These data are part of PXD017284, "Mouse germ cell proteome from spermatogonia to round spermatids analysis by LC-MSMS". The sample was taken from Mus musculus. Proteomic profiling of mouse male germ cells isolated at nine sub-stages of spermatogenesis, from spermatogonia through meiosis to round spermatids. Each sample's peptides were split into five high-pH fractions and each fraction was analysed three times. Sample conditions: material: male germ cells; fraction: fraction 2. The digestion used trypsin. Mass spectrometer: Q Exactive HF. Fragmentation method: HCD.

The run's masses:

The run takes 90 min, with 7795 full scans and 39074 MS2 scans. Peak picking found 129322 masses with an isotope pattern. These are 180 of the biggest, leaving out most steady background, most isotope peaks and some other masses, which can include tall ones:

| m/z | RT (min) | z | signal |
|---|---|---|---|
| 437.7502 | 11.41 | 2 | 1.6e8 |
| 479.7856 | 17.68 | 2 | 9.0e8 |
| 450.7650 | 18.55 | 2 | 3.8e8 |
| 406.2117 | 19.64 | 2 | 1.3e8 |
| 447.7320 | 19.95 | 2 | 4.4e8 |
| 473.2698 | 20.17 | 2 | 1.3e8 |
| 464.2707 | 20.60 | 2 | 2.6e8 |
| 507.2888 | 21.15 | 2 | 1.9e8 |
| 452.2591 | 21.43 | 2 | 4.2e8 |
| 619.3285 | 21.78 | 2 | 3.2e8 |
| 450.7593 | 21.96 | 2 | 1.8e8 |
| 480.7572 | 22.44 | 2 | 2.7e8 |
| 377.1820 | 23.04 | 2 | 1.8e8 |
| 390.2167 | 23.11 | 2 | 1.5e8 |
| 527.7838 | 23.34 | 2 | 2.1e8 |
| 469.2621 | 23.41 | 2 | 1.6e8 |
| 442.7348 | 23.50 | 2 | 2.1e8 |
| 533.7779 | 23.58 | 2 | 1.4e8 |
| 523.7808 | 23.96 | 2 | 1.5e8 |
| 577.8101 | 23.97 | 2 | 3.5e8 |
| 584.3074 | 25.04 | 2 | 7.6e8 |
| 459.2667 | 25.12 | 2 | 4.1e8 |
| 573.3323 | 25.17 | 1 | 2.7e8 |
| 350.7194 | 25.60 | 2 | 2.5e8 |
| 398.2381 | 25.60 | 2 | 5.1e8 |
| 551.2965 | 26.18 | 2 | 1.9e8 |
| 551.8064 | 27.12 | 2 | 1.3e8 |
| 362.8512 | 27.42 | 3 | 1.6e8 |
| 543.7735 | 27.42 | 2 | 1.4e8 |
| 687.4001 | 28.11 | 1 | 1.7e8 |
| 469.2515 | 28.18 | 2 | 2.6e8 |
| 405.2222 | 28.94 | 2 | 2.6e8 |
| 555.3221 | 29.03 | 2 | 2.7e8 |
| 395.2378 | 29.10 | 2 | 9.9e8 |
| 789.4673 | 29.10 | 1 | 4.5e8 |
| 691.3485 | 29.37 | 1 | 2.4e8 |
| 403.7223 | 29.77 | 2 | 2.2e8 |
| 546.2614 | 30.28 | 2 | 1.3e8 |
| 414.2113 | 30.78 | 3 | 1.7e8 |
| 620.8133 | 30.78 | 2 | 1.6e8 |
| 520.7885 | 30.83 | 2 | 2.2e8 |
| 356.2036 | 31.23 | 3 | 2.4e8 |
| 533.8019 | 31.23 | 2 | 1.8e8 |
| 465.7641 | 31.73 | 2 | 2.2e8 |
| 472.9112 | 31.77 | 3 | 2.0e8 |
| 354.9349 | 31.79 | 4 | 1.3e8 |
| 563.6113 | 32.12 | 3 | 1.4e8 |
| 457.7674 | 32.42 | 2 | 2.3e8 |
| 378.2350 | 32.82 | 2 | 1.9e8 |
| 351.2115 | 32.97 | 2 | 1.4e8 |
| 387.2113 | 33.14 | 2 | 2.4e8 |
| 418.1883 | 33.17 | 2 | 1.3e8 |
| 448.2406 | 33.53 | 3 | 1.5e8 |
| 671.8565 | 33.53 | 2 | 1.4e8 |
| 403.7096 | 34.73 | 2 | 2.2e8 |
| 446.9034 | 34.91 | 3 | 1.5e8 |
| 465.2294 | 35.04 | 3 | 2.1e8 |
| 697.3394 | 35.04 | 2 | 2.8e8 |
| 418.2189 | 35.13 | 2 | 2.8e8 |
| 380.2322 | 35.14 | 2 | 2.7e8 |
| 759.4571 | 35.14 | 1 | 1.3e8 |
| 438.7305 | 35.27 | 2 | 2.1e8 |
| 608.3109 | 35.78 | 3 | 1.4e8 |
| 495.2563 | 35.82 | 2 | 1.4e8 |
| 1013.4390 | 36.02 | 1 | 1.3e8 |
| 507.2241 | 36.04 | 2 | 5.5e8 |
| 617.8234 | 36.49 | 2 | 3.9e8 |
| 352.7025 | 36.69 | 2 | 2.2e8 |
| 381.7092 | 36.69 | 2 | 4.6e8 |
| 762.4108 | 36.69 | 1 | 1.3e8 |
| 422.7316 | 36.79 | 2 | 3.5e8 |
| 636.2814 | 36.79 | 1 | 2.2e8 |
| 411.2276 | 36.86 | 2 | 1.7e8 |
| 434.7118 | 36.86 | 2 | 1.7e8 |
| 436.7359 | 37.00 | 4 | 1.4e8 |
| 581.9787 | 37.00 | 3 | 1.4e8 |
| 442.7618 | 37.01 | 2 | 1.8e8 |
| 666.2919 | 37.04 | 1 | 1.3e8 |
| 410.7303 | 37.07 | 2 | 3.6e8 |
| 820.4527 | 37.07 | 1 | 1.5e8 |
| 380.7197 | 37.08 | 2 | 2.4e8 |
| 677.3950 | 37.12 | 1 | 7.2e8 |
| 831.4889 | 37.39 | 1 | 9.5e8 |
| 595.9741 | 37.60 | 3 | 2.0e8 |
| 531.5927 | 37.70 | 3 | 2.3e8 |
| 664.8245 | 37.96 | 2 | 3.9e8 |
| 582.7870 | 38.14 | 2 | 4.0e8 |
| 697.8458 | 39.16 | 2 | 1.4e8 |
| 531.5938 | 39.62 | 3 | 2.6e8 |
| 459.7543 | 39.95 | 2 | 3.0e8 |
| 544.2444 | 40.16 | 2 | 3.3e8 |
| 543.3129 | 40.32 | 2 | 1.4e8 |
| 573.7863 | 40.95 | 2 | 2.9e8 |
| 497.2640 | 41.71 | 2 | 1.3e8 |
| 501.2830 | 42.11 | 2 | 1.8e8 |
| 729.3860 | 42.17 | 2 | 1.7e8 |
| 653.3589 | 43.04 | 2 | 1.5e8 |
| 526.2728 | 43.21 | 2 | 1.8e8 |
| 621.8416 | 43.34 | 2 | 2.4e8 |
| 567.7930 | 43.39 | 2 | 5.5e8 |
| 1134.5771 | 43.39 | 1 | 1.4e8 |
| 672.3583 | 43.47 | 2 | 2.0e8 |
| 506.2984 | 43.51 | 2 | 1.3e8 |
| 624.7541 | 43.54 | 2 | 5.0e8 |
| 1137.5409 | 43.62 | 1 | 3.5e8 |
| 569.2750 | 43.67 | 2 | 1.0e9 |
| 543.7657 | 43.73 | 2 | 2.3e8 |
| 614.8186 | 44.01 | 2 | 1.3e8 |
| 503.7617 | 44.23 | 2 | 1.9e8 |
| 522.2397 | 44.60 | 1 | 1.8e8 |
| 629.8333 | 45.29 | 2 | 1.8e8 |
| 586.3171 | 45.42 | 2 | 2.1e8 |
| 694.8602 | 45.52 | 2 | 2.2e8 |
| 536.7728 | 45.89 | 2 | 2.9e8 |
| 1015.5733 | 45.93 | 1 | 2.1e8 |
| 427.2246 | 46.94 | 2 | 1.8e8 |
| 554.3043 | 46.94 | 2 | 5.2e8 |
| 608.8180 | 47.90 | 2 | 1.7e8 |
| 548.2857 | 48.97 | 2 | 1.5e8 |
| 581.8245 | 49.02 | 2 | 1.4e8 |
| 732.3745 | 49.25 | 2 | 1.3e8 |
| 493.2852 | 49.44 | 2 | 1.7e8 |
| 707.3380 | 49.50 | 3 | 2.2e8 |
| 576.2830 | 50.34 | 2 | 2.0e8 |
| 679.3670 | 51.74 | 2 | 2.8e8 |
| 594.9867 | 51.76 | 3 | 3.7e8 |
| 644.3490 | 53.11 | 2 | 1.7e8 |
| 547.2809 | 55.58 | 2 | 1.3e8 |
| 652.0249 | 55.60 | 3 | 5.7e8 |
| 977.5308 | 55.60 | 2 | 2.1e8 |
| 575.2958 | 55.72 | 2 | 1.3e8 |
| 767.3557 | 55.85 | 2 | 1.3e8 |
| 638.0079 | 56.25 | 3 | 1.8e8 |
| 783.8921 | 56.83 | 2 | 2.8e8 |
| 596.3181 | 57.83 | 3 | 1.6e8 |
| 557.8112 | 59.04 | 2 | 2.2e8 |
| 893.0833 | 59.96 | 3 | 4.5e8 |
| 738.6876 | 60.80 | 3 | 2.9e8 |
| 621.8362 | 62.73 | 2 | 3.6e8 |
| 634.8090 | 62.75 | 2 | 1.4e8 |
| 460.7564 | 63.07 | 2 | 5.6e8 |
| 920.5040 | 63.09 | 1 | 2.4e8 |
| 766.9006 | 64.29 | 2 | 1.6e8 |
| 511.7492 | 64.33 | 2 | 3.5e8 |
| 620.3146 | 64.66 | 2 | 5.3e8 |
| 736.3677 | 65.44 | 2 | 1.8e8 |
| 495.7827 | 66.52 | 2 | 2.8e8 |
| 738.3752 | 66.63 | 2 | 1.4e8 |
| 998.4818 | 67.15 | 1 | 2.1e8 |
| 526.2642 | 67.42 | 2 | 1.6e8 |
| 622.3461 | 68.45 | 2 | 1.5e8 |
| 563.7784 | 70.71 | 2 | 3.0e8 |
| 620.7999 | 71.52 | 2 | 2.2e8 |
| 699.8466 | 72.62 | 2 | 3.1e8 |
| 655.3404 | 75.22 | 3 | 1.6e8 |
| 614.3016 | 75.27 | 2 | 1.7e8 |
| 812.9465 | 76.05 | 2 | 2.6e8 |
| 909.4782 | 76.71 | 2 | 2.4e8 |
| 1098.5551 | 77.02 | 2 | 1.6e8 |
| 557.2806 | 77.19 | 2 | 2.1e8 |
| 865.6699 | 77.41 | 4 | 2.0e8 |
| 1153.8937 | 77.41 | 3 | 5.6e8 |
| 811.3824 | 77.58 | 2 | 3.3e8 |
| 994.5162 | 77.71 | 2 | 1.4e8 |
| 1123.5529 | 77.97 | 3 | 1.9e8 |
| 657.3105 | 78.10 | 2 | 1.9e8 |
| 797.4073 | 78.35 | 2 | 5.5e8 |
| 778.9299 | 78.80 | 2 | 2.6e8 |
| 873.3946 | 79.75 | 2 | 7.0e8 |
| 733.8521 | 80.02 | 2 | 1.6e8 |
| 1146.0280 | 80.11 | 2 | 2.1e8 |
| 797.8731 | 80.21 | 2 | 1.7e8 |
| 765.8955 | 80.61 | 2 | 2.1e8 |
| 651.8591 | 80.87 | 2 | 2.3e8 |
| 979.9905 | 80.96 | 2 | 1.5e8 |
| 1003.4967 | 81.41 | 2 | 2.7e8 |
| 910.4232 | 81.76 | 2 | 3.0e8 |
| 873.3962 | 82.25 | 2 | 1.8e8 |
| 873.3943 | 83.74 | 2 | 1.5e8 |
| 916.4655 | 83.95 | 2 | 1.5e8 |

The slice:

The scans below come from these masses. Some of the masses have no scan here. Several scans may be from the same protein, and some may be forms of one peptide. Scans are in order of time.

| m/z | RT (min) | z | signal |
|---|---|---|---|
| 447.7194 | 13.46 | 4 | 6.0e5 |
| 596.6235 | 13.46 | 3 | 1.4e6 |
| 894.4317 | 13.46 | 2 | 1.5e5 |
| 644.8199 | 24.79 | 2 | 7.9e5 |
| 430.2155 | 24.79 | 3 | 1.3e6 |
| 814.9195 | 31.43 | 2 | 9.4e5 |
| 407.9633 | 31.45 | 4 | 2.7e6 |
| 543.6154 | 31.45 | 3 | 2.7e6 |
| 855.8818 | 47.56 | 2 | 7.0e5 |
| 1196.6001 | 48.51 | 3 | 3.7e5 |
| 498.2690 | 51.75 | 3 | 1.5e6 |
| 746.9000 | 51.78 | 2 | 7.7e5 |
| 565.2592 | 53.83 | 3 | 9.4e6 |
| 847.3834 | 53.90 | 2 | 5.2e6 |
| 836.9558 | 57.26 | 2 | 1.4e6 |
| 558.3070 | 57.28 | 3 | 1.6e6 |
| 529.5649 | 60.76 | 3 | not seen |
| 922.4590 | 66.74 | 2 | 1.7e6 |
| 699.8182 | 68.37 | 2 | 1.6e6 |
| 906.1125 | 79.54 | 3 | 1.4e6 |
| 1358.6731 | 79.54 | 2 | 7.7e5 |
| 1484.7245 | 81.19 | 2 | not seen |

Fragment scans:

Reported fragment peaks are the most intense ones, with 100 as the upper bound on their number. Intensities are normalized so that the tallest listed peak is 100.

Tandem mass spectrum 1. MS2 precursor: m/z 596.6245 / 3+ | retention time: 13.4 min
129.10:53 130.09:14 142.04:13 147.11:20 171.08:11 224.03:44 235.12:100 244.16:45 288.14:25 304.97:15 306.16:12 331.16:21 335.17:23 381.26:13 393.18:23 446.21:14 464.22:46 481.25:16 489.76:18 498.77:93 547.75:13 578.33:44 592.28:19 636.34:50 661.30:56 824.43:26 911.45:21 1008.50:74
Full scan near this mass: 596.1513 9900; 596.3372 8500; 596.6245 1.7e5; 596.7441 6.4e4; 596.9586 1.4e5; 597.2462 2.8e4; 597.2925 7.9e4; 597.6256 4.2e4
Interpreted peaks: y1 = 147.11, y2 = 244.16, y6 = 636.34, y8 = 824.43, y9 = 911.45, y10 = 1008.50, b2 = 235.12, b3 = 306.16, b4 = 393.18, b5 = 464.22, b6 = 592.28, y1-H2O = 129.10, y1-NH3 = 130.09, b3-H2O = 288.14, b5-H2O = 446.21, b7-H2O = 661.30, b7-H2O(2+) = 331.16
Likeliest peptide: HPASAQSTPSSTPHASPK
Match confidence: 99%
From: Putative monooxygenase p33MONOX (P33monox, Q9DBN4)

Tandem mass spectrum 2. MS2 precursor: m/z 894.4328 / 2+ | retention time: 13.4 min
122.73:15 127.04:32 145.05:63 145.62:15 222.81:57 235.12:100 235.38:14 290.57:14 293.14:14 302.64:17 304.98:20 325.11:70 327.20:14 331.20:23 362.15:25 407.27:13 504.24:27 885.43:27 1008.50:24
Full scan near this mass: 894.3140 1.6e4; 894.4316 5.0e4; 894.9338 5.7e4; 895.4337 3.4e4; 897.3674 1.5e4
Interpreted peaks: y3 = 331.20, y10 = 1008.50, b2 = 235.12, precursor-H2O(2+) = 885.43
Likeliest peptide: HPASAQSTPSSTPHASPK
Match confidence: 60%
Other contenders: something unlisted - 40%
From: Putative monooxygenase p33MONOX (P33monox, Q9DBN4), if the peptide is right

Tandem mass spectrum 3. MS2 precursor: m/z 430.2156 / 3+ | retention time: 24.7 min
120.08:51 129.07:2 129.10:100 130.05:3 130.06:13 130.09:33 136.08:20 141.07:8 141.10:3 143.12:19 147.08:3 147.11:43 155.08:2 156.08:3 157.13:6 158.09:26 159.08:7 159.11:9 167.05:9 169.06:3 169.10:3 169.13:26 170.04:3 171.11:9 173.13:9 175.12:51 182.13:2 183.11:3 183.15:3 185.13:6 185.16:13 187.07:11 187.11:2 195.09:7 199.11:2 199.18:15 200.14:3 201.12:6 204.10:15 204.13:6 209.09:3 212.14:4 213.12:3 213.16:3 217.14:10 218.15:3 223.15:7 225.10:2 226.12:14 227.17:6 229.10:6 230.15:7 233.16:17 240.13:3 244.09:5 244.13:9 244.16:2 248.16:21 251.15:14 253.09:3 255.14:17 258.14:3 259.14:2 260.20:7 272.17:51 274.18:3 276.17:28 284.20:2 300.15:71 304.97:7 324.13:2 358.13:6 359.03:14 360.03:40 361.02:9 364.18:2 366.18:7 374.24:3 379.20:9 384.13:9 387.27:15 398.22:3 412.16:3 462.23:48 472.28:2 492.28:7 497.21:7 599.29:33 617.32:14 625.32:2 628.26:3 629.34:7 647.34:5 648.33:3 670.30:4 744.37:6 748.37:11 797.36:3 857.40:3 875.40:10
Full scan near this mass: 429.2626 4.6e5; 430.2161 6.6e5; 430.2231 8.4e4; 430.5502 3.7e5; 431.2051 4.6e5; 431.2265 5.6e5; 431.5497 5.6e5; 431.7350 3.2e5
Interpreted peaks: y1 = 147.11, y2 = 248.16, y3 = 379.20, y4 = 492.28, y5 = 629.34, y6 = 744.37, y7 = 875.40, b2 = 171.11, b7 = 797.36, y1-H2O = 129.10, y1-NH3 = 130.09, y2-H2O = 230.15, y6-NH3(2+) = 364.18, y7-H2O = 857.40, b4-NH3(2+) = 199.11, a2 = 143.12, a3 = 258.14
Likeliest peptide: VADKMDHLMTK
Match confidence: 99%
From: FK506-binding protein 15 (Fkbp15, Q6P9Q6)

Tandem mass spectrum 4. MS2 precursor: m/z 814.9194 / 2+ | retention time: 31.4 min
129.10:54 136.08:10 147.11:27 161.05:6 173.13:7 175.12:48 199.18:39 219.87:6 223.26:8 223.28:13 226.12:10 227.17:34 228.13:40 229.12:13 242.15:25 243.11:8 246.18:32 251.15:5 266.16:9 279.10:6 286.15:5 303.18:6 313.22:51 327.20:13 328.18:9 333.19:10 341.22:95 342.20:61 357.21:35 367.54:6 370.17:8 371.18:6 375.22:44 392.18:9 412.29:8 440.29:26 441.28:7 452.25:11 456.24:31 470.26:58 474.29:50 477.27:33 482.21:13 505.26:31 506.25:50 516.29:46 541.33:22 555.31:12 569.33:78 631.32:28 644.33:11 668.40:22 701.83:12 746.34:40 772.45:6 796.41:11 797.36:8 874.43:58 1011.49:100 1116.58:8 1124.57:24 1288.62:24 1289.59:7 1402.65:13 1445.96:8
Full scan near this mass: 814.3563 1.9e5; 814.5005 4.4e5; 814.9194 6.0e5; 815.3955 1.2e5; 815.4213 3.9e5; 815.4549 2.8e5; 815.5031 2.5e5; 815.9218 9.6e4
Interpreted peaks: y1 = 175.12, y2 = 303.18, y4 = 516.29, y5 = 631.32, y6 = 746.34, y7 = 874.43, y8 = 1011.49, y8(2+) = 506.25, y9 = 1124.57, y10(2+) = 644.33, y11 = 1402.65, y11(2+) = 701.83, b2 = 227.17, b3 = 342.20, b4 = 505.26, y2-NH3 = 286.15, a2 = 199.18, a4 = 477.27, int(IDY) = 392.18, Y immonium = 136.08
Likeliest peptide: LIDYIHKDDNVQR
Match confidence: 99%
From: Piwi-like protein 1 (Piwil1, Q9JMB7)

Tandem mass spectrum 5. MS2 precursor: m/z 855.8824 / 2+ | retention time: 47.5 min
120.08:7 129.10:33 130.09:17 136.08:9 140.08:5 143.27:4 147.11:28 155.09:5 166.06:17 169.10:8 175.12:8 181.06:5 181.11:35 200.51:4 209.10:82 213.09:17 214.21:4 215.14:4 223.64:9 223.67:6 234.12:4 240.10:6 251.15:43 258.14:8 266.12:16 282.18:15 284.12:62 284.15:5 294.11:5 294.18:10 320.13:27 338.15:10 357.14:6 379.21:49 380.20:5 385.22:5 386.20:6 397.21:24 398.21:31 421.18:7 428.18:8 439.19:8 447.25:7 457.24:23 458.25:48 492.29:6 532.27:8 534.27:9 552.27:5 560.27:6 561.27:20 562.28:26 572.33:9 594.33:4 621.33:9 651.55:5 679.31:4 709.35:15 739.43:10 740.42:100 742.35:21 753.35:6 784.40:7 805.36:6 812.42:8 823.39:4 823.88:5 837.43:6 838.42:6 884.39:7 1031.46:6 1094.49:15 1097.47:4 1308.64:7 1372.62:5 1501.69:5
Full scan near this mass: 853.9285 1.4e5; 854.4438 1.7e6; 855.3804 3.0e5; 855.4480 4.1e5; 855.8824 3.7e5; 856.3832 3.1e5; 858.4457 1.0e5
Interpreted peaks: y1 = 147.11, y4 = 532.27, y5 = 679.31, y11 = 1372.62, y12 = 1501.69, b2 = 209.10, b3 = 338.15, b4 = 439.19, b5 = 552.27, b7 = 753.35, b8 = 884.39, b9 = 1031.46, y1-H2O = 129.10, y1-NH3 = 130.09, y2-NH3 = 258.14, y3-H2O = 385.22, y3-NH3 = 386.20, y9-CH4SO = 1094.49, b3-H2O = 320.13, b4-H2O = 421.18, b5-H2O = 534.27, a2 = 181.11, F immonium = 120.08
Likeliest peptide: HAETLSNMFM[Oxidation]EQQK selected as M+1
Match confidence: 99%
From: X-linked lymphocyte-regulated protein 3B (Xlr3b, Q6P205) (or a close relative)

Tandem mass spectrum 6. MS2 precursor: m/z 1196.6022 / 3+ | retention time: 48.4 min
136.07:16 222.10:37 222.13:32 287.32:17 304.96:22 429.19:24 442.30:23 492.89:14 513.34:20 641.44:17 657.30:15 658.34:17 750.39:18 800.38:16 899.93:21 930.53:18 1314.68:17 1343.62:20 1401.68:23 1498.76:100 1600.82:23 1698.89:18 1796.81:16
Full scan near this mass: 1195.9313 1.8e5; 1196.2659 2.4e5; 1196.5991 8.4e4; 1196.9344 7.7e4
Interpreted peaks: y4 = 442.30, y5 = 513.34, y6 = 641.44, y9 = 930.53, y13 = 1314.68, y15 = 1498.76, y17 = 1698.89, b3 = 429.19, b5 = 657.30, b12 = 1343.62, b15-NH3(2+) = 800.38, b17-H2O(2+) = 899.93, Y immonium = 136.07
Likeliest peptide: YQHLDKTEEGAASVSSLAVTPSPATDSSDKAPVVK selected as M+2
Match confidence: 90%
From: Putative monooxygenase p33MONOX (P33monox, Q9DBN4)

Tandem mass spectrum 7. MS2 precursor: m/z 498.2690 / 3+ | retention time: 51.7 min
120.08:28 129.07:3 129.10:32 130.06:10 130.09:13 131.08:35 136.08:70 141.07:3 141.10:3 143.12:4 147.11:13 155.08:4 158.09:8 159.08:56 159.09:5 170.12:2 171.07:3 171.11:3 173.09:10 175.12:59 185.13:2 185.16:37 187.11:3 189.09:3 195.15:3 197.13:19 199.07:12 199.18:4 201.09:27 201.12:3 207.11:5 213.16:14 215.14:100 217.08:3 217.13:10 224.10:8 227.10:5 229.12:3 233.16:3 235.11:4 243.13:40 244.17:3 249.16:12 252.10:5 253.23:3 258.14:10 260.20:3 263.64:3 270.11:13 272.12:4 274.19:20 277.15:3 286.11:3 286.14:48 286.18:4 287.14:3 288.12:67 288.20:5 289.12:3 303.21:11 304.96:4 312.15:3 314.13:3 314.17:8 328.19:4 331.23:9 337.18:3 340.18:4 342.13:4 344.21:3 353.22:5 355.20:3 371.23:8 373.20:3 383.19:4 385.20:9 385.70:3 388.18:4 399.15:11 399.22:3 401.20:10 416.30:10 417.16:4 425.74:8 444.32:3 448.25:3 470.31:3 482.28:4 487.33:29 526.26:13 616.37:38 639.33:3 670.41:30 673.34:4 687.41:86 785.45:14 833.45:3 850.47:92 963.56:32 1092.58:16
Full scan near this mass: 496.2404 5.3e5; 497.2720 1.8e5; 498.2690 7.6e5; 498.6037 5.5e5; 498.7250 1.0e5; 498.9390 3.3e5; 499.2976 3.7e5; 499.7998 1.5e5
Interpreted peaks: y1 = 175.12, y2 = 303.21, y3 = 416.30, y4 = 487.33, y4(2+) = 244.17, y5 = 616.37, y6 = 687.41, y6(2+) = 344.21, y7 = 850.47, y7(2+) = 425.74, y8 = 963.56, y8(2+) = 482.28, b2 = 243.13, b4 = 401.20, y1-NH3 = 158.09, y4-NH3 = 470.31, y7-NH3 = 833.45, b3-H2O = 312.15, b4-H2O = 383.19, a2 = 215.14, a4 = 373.20, int(SA-CO) = 131.08, int(SA-H2O) = 141.07, int(SA) = 159.08, int(AE-CO) = 173.09, int(AI) = 185.13, int(ES-CO) = 189.09, int(ES-H2O) = 199.07, int(AE) = 201.09, int(YA-CO) = 207.11, int(ES) = 217.08, int(YA) = 235.11, int(LY-CO) = 249.16, int(ESA-H2O) = 270.11, int(AEA) = 272.12, int(LY) = 277.15, int(ESA) = 288.12, int(AEL) = 314.17, int(AEAI) = 385.20, int(ESAE) = 417.16, Y immonium = 136.08
Likeliest peptide: LESAELYAEAIKR
Match confidence: 99%
From: Large ribosomal subunit protein mL40 (Mrpl40, Q9Z2Q5)

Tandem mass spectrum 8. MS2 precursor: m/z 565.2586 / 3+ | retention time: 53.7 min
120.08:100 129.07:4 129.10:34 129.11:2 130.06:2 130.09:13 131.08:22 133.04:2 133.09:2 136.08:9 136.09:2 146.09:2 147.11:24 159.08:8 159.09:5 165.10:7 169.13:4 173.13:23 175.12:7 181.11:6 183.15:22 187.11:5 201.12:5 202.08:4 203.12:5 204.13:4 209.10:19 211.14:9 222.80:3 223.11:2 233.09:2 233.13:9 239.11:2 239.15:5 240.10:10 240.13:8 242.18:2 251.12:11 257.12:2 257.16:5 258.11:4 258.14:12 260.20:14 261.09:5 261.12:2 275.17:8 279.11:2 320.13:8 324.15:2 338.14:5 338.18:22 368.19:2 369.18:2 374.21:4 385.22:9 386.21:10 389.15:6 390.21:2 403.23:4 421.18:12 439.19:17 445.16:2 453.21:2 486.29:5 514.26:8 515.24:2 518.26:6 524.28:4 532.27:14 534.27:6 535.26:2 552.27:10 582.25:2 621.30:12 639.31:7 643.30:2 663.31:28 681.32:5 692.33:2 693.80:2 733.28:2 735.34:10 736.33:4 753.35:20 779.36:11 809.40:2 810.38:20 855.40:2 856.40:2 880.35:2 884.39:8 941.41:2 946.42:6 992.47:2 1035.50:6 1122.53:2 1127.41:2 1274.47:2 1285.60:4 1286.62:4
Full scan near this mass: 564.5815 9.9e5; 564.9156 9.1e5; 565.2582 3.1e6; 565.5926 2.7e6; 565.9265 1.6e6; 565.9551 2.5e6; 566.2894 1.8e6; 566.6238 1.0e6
Interpreted peaks: y1 = 147.11, y2 = 275.17, y3 = 403.23, y4 = 532.27, y5 = 663.31, y6 = 810.38, y7 = 941.41, b2 = 209.10, b3 = 338.14, b4 = 439.19, b5 = 552.27, b6 = 639.31, b7 = 753.35, b8 = 884.39, y1-H2O = 129.10, y1-NH3 = 130.09, y2-H2O = 257.16, y2-NH3 = 258.14, y3-H2O = 385.22, y4-H2O = 514.26, y4-NH3 = 515.24, b3-H2O = 320.13, b4-H2O = 421.18, b5-H2O = 534.27, b6-H2O = 621.30, b7-H2O = 735.34, a2 = 181.11, a5 = 524.28, a8 = 856.40, int(SN) = 202.08, int(ME-CO) = 233.09, int(EQ-H2O) = 240.10, int(QQ) = 257.12, int(EQ) = 258.11, int(ME) = 261.09, int(MF) = 279.11, int(MEQ) = 389.15, F immonium = 120.08
Likeliest peptide: HAETLSNMFMEQQK
Match confidence: 99%
From: X-linked lymphocyte-regulated protein 3B (Xlr3b, Q6P205) (or a close relative)
Apparently also in the isolation window: SLPIYSPEKVEDYR [z=3] - y1 = 175.12, b2 = 201.12, y2 = 338.18, y3 = 453.21, y4 = 582.25, y5 = 681.32, y8 = 1035.50, y9 = 1122.53, y10 = 1285.60

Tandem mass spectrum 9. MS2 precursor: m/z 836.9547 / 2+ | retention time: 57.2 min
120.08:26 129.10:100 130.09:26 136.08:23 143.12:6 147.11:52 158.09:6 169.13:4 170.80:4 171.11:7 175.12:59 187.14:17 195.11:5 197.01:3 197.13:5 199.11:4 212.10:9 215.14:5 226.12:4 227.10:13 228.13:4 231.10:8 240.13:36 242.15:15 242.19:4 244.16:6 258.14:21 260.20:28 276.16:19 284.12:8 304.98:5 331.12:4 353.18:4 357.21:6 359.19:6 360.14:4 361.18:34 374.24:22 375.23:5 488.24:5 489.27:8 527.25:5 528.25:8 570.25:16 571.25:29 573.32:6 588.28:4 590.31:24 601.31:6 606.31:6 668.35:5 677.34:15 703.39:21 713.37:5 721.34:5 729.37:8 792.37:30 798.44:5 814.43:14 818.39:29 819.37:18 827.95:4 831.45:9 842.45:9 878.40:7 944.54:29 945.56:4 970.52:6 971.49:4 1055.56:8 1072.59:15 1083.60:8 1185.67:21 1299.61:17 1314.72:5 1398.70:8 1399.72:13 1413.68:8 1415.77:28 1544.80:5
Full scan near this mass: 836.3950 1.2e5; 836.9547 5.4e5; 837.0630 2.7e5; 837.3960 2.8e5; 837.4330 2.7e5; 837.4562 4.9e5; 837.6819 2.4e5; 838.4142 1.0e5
Interpreted peaks: y1 = 147.11, y2 = 260.20, y3 = 374.24, y4 = 489.27, y5 = 590.31, y6 = 703.39, y7 = 831.45, y8 = 944.54, y9 = 1072.59, y10 = 1185.67, y11 = 1314.72, y12 = 1415.77, y13 = 1544.80, b2 = 258.14, b3 = 359.19, b4 = 488.24, b5 = 601.31, b6 = 729.37, b7 = 842.45, b8 = 970.52, b9 = 1083.60, y1-H2O = 129.10, y1-NH3 = 130.09, y2-H2O = 242.19, y3-NH3 = 357.21, y7-NH3 = 814.43, y9-NH3 = 1055.56, b2-H2O = 240.13, a5 = 573.32, precursor-H2O(2+) = 827.95, int(TDN) = 331.12, int(ETE) = 360.14
Likeliest peptide: KETELQLQLTDNLK
Match confidence: 99%
From: FK506-binding protein 15 (Fkbp15, Q6P9Q6)

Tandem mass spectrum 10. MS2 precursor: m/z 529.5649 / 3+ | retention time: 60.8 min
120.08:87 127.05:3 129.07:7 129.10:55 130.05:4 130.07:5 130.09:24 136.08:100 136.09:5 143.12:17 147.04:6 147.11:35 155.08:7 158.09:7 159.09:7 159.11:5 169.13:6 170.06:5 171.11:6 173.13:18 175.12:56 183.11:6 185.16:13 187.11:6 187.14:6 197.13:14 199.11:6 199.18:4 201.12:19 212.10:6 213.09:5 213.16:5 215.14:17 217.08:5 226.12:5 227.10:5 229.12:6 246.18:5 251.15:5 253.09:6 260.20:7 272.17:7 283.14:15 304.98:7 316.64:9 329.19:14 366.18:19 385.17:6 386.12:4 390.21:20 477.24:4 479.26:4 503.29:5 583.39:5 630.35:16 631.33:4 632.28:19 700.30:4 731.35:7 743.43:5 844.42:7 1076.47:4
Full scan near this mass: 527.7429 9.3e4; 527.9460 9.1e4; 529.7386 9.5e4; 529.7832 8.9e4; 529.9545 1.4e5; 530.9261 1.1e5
Interpreted peaks: -
Likeliest peptide: unknown

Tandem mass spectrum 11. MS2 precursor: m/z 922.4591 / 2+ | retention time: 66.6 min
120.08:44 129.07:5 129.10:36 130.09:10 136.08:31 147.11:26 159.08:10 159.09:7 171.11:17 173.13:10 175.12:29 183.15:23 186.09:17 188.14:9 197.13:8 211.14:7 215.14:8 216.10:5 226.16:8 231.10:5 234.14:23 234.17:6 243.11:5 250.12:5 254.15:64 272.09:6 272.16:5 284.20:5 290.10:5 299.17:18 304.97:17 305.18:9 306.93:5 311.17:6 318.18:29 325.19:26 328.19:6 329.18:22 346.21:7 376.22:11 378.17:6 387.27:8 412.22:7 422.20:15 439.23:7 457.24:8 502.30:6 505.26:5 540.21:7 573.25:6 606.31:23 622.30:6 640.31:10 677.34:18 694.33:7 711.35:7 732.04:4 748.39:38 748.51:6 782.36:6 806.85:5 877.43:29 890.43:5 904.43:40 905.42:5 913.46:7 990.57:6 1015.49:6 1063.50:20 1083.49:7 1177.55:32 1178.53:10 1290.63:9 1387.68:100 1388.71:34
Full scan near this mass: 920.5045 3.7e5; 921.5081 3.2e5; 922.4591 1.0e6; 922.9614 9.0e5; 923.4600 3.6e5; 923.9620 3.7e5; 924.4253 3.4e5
Interpreted peaks: y1 = 147.11, y2 = 234.14, y3 = 305.18, y4 = 376.22, y5 = 505.26, y6 = 606.31, y7 = 677.34, y8 = 748.39, y9 = 877.43, y10 = 1063.50, y11 = 1177.55, y12 = 1290.63, y13 = 1387.68, y13(2+) = 694.33, b2 = 159.08, b3 = 272.16, b4 = 329.18, b5 = 457.24, y1-H2O = 129.10, y1-NH3 = 130.09, b3-H2O = 254.15, b4-H2O = 311.17, b5-H2O = 439.23, precursor-H2O(2+) = 913.46, int(LG) = 171.11, int(PL-CO) = 183.15, int(GQ) = 186.09, int(TL-H2O) = 197.13, int(PL) = 211.14, int(TL) = 215.14, int(TE) = 231.10, int(LGQ) = 299.17, int(PLN) = 325.19, int(PLNWEA) = 711.35, W immonium = 159.09
Likeliest peptide: GTLGQPLNWEAATEAASK
Match confidence: 99%
From: NAD-dependent protein deacetylase sirtuin-7 (Sirt7, Q8BKJ9)

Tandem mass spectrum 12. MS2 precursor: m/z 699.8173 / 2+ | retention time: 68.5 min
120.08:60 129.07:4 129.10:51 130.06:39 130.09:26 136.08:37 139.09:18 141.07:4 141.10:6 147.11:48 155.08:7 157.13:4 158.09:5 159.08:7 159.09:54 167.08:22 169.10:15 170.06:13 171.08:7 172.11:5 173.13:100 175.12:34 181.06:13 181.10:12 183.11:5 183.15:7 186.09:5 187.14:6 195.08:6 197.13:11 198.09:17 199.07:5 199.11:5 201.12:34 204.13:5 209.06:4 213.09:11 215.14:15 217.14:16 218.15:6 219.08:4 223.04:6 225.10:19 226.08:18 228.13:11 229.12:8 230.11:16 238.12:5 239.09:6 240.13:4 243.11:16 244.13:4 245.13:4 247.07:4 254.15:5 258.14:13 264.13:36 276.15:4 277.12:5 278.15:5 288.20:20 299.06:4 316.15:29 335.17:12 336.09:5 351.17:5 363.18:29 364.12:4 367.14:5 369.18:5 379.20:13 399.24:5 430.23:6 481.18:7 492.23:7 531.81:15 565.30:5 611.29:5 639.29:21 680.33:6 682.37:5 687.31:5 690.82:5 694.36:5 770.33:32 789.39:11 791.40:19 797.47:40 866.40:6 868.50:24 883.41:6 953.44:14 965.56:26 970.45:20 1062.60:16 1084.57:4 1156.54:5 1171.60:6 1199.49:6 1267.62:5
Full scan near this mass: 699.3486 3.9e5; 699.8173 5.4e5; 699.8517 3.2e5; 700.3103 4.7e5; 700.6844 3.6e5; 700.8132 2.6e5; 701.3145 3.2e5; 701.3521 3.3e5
Interpreted peaks: y1 = 147.11, y2 = 276.15, y3 = 363.18, y4 = 492.23, y5 = 639.29, y6 = 770.33, y7 = 883.41, y8 = 970.45, y9 = 1156.54, b2 = 243.11, y1-H2O = 129.10, y1-NH3 = 130.09, y2-H2O = 258.14, b2-H2O = 225.10, b2-NH3 = 226.08, b5-H2O = 611.29, precursor-H2O(2+) = 690.82, F immonium = 120.08, W immonium = 159.09
Likeliest peptide: QNWSIMFESEK
Match confidence: 99%
From: FK506-binding protein 15 (Fkbp15, Q6P9Q6)

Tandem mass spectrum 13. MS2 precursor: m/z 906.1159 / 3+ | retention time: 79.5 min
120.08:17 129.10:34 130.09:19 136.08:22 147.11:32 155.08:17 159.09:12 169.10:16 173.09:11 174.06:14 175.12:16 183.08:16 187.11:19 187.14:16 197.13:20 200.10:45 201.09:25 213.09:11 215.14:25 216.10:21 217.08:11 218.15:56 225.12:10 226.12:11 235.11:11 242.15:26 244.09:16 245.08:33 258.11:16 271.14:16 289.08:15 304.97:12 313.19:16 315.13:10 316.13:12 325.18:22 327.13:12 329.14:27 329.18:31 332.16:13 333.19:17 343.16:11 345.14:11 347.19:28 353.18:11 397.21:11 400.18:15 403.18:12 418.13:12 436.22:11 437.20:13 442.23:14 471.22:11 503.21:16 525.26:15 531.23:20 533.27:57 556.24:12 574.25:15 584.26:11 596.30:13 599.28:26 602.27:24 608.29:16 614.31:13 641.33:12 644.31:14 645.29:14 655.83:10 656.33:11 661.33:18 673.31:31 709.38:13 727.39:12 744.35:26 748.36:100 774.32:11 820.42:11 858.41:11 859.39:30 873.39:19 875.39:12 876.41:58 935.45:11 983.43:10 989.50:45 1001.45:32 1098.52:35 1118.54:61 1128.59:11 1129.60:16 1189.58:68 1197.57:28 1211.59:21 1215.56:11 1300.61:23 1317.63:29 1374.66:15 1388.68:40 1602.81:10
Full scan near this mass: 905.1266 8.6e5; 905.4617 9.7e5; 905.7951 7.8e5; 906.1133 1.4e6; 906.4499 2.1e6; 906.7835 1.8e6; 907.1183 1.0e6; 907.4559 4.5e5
Interpreted peaks: y1 = 147.11, y2 = 218.15, y3 = 347.19, y4 = 533.27, y5 = 661.33, y6 = 748.36, y7 = 876.41, y8 = 989.50, y9 = 1118.54, y10 = 1189.58, y11 = 1317.63, y12 = 1388.68, y14 = 1602.81, b2 = 187.11, b4 = 403.18, b6 = 602.27, b7 = 673.31, b8 = 744.35, b9 = 873.39, b10 = 1001.45, b12 = 1215.56, y1-H2O = 129.10, y1-NH3 = 130.09, y3-H2O = 329.18, y5-NH3 = 644.31, y7-H2O = 858.41, y7-NH3 = 859.39, y11-NH3 = 1300.61, b2-H2O = 169.10, b6-H2O = 584.26, b10-H2O = 983.43, b12-H2O = 1197.57, int(AE-CO) = 173.09, int(AE-H2O) = 183.08, int(LT-CO) = 187.14, int(LT-H2O) = 197.13, int(QA) = 200.10, int(AE) = 201.09, int(LT) = 215.14, int(QS) = 216.10, int(TD) = 217.08, int(QL) = 242.15, int(DQ) = 244.09, int(EQ) = 258.11, int(QAA) = 271.14, int(LAQ) = 313.19, int(DQA) = 315.13, int(WE) = 316.13, int(TDQ-H2O) = 327.13, int(AEQ) = 329.14, int(AAAE) = 343.16, int(TDQ) = 345.14, int(AAEQ) = 400.18, int(AEQL) = 442.23, W immonium = 159.09
Likeliest peptide: VSTDQAAAEQLTLAQAELQSQWEAK
Match confidence: 99%
From: FK506-binding protein 15 (Fkbp15, Q6P9Q6)

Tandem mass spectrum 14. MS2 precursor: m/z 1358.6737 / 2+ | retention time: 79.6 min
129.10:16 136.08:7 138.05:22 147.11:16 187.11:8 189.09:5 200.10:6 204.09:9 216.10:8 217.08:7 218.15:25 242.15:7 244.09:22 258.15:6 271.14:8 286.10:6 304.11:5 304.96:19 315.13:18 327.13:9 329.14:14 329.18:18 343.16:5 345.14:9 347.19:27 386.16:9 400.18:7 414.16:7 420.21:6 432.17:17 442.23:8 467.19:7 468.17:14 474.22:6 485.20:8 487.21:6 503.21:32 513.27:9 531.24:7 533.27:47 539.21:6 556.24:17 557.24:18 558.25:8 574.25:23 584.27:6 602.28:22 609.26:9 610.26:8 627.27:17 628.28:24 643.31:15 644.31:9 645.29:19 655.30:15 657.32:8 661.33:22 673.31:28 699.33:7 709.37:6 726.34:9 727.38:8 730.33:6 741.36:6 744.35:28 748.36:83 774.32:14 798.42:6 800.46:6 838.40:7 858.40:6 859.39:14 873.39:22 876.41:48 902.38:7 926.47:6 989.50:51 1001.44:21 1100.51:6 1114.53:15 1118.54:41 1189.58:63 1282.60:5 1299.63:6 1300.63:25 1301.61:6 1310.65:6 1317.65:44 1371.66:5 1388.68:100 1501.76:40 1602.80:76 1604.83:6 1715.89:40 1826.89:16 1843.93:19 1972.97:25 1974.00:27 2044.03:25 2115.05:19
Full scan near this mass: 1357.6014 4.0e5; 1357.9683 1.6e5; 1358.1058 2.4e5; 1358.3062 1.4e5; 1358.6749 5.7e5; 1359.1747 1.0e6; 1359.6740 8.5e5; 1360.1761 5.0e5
The same neutral mass as scan 13, in a different charge state and at about the same time. Recurring here: that scan's y6, y7, y8, y9, y10, y11, y12 and y14.
Interpreted peaks: y1 = 147.11, y2 = 218.15, y3 = 347.19, y4 = 533.27, y5 = 661.33, y6 = 748.36, y7 = 876.41, y8 = 989.50, y9 = 1118.54, y10 = 1189.58, y11 = 1317.65, y12 = 1388.68, y13 = 1501.76, y14 = 1602.80, y15 = 1715.89, y16 = 1843.93, y17 = 1972.97, y18 = 2044.03, y19 = 2115.05, b2 = 187.11, b5 = 531.24, b6 = 602.28, b7 = 673.31, b8 = 744.35, b9 = 873.39, b10 = 1001.44, b11 = 1114.53, y1-H2O = 129.10, y3-H2O = 329.18, y5-H2O = 643.31, y5-NH3 = 644.31, y7-H2O = 858.40, y7-NH3 = 859.39, y11-H2O = 1299.63, y11-NH3 = 1300.63, y12-NH3 = 1371.66, b6-H2O = 584.27, b7-H2O = 655.30, b8-H2O = 726.34, b13-H2O = 1310.65, int(ST) = 189.09, int(QA) = 200.10, int(QS) = 216.10, int(TD) = 217.08, int(QL) = 242.15, int(DQ) = 244.09, int(QAA) = 271.14, int(STD-H2O) = 286.10, int(STD) = 304.11, int(DQA) = 315.13, int(TDQ-H2O) = 327.13, int(AEQ) = 329.14, int(AAAE) = 343.16, int(TDQ) = 345.14, int(DQAA) = 386.16, int(AAEQ) = 400.18, int(STDQ) = 432.17, int(AEQL) = 442.23
Likeliest peptide: VSTDQAAAEQLTLAQAELQSQWEAK
Match confidence: 99%
From: FK506-binding protein 15 (Fkbp15, Q6P9Q6)

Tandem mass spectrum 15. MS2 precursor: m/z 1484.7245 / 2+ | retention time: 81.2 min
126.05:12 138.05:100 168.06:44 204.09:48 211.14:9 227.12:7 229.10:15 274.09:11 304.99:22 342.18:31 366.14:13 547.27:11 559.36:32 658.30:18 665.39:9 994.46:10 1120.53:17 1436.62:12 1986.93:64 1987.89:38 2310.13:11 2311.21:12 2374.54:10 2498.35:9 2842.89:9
Interpreted peaks: y5 = 559.36, y18 = 1986.93, y21 = 2310.13, b6 = 658.30, int(PML) = 342.18
Likeliest peptide: MGQPMLPILPPQLDSNDSETEDATVLR selected as M+1
Match confidence: 60%
Other contenders: something unlisted - 40%
From: FK506-binding protein 15 (Fkbp15, Q6P9Q6), if the peptide is right

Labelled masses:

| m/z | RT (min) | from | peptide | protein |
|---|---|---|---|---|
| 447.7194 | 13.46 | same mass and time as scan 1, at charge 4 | HPASAQSTPSSTPHASPK | P33monox |
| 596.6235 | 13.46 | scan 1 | HPASAQSTPSSTPHASPK | P33monox |
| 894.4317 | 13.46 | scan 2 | HPASAQSTPSSTPHASPK (uncertain) | P33monox, if the peptide is right |
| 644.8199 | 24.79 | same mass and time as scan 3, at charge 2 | VADKMDHLMTK | Fkbp15 |
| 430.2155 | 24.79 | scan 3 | VADKMDHLMTK | Fkbp15 |
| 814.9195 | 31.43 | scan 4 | LIDYIHKDDNVQR | Piwil1 |
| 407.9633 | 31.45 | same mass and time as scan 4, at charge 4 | LIDYIHKDDNVQR | Piwil1 |
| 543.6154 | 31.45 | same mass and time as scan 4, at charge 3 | LIDYIHKDDNVQR | Piwil1 |
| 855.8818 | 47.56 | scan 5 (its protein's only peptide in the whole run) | HAETLSNMFM[Oxidation]EQQK selected as M+1 | Xlr3b (or a close relative) (rests on one peptide) |
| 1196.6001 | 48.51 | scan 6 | YQHLDKTEEGAASVSSLAVTPSPATDSSDKAPVVK selected as M+2 | P33monox |
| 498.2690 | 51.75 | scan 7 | LESAELYAEAIKR | Mrpl40 |
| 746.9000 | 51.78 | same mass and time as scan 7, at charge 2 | LESAELYAEAIKR | Mrpl40 |
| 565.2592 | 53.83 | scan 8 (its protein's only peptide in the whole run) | HAETLSNMFMEQQK | Xlr3b (or a close relative) (rests on one peptide) |
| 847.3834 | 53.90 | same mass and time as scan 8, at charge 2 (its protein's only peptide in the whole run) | HAETLSNMFMEQQK | Xlr3b (or a close relative) (rests on one peptide) |
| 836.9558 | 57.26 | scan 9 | KETELQLQLTDNLK | Fkbp15 |
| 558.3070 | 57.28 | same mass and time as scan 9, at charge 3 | KETELQLQLTDNLK | Fkbp15 |
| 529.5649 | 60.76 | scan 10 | unknown | - |
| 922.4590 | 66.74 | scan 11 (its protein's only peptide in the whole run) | GTLGQPLNWEAATEAASK | Sirt7 (rests on one peptide) |
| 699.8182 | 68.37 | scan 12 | QNWSIMFESEK | Fkbp15 |
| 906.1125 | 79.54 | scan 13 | VSTDQAAAEQLTLAQAELQSQWEAK | Fkbp15 |
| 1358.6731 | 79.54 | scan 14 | VSTDQAAAEQLTLAQAELQSQWEAK | Fkbp15 |
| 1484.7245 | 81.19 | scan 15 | MGQPMLPILPPQLDSNDSETEDATVLR selected as M+1 (uncertain) | Fkbp15, if the peptide is right |

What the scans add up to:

- Scans 1 and 6: 2 peptides of Putative monooxygenase p33MONOX (P33monox, Q9DBN4). These scans cover residues 64-98 and 168-185 of its 303 residues. Scan 2 may belong here too.
- Scans 3, 9, 12, 13 and 14: 4 peptides of FK506-binding protein 15 (Fkbp15, Q6P9Q6). These scans cover residues 147-157, 524-534, 663-676 and 782-806 of its 1216 residues. Scan 15 may belong here too.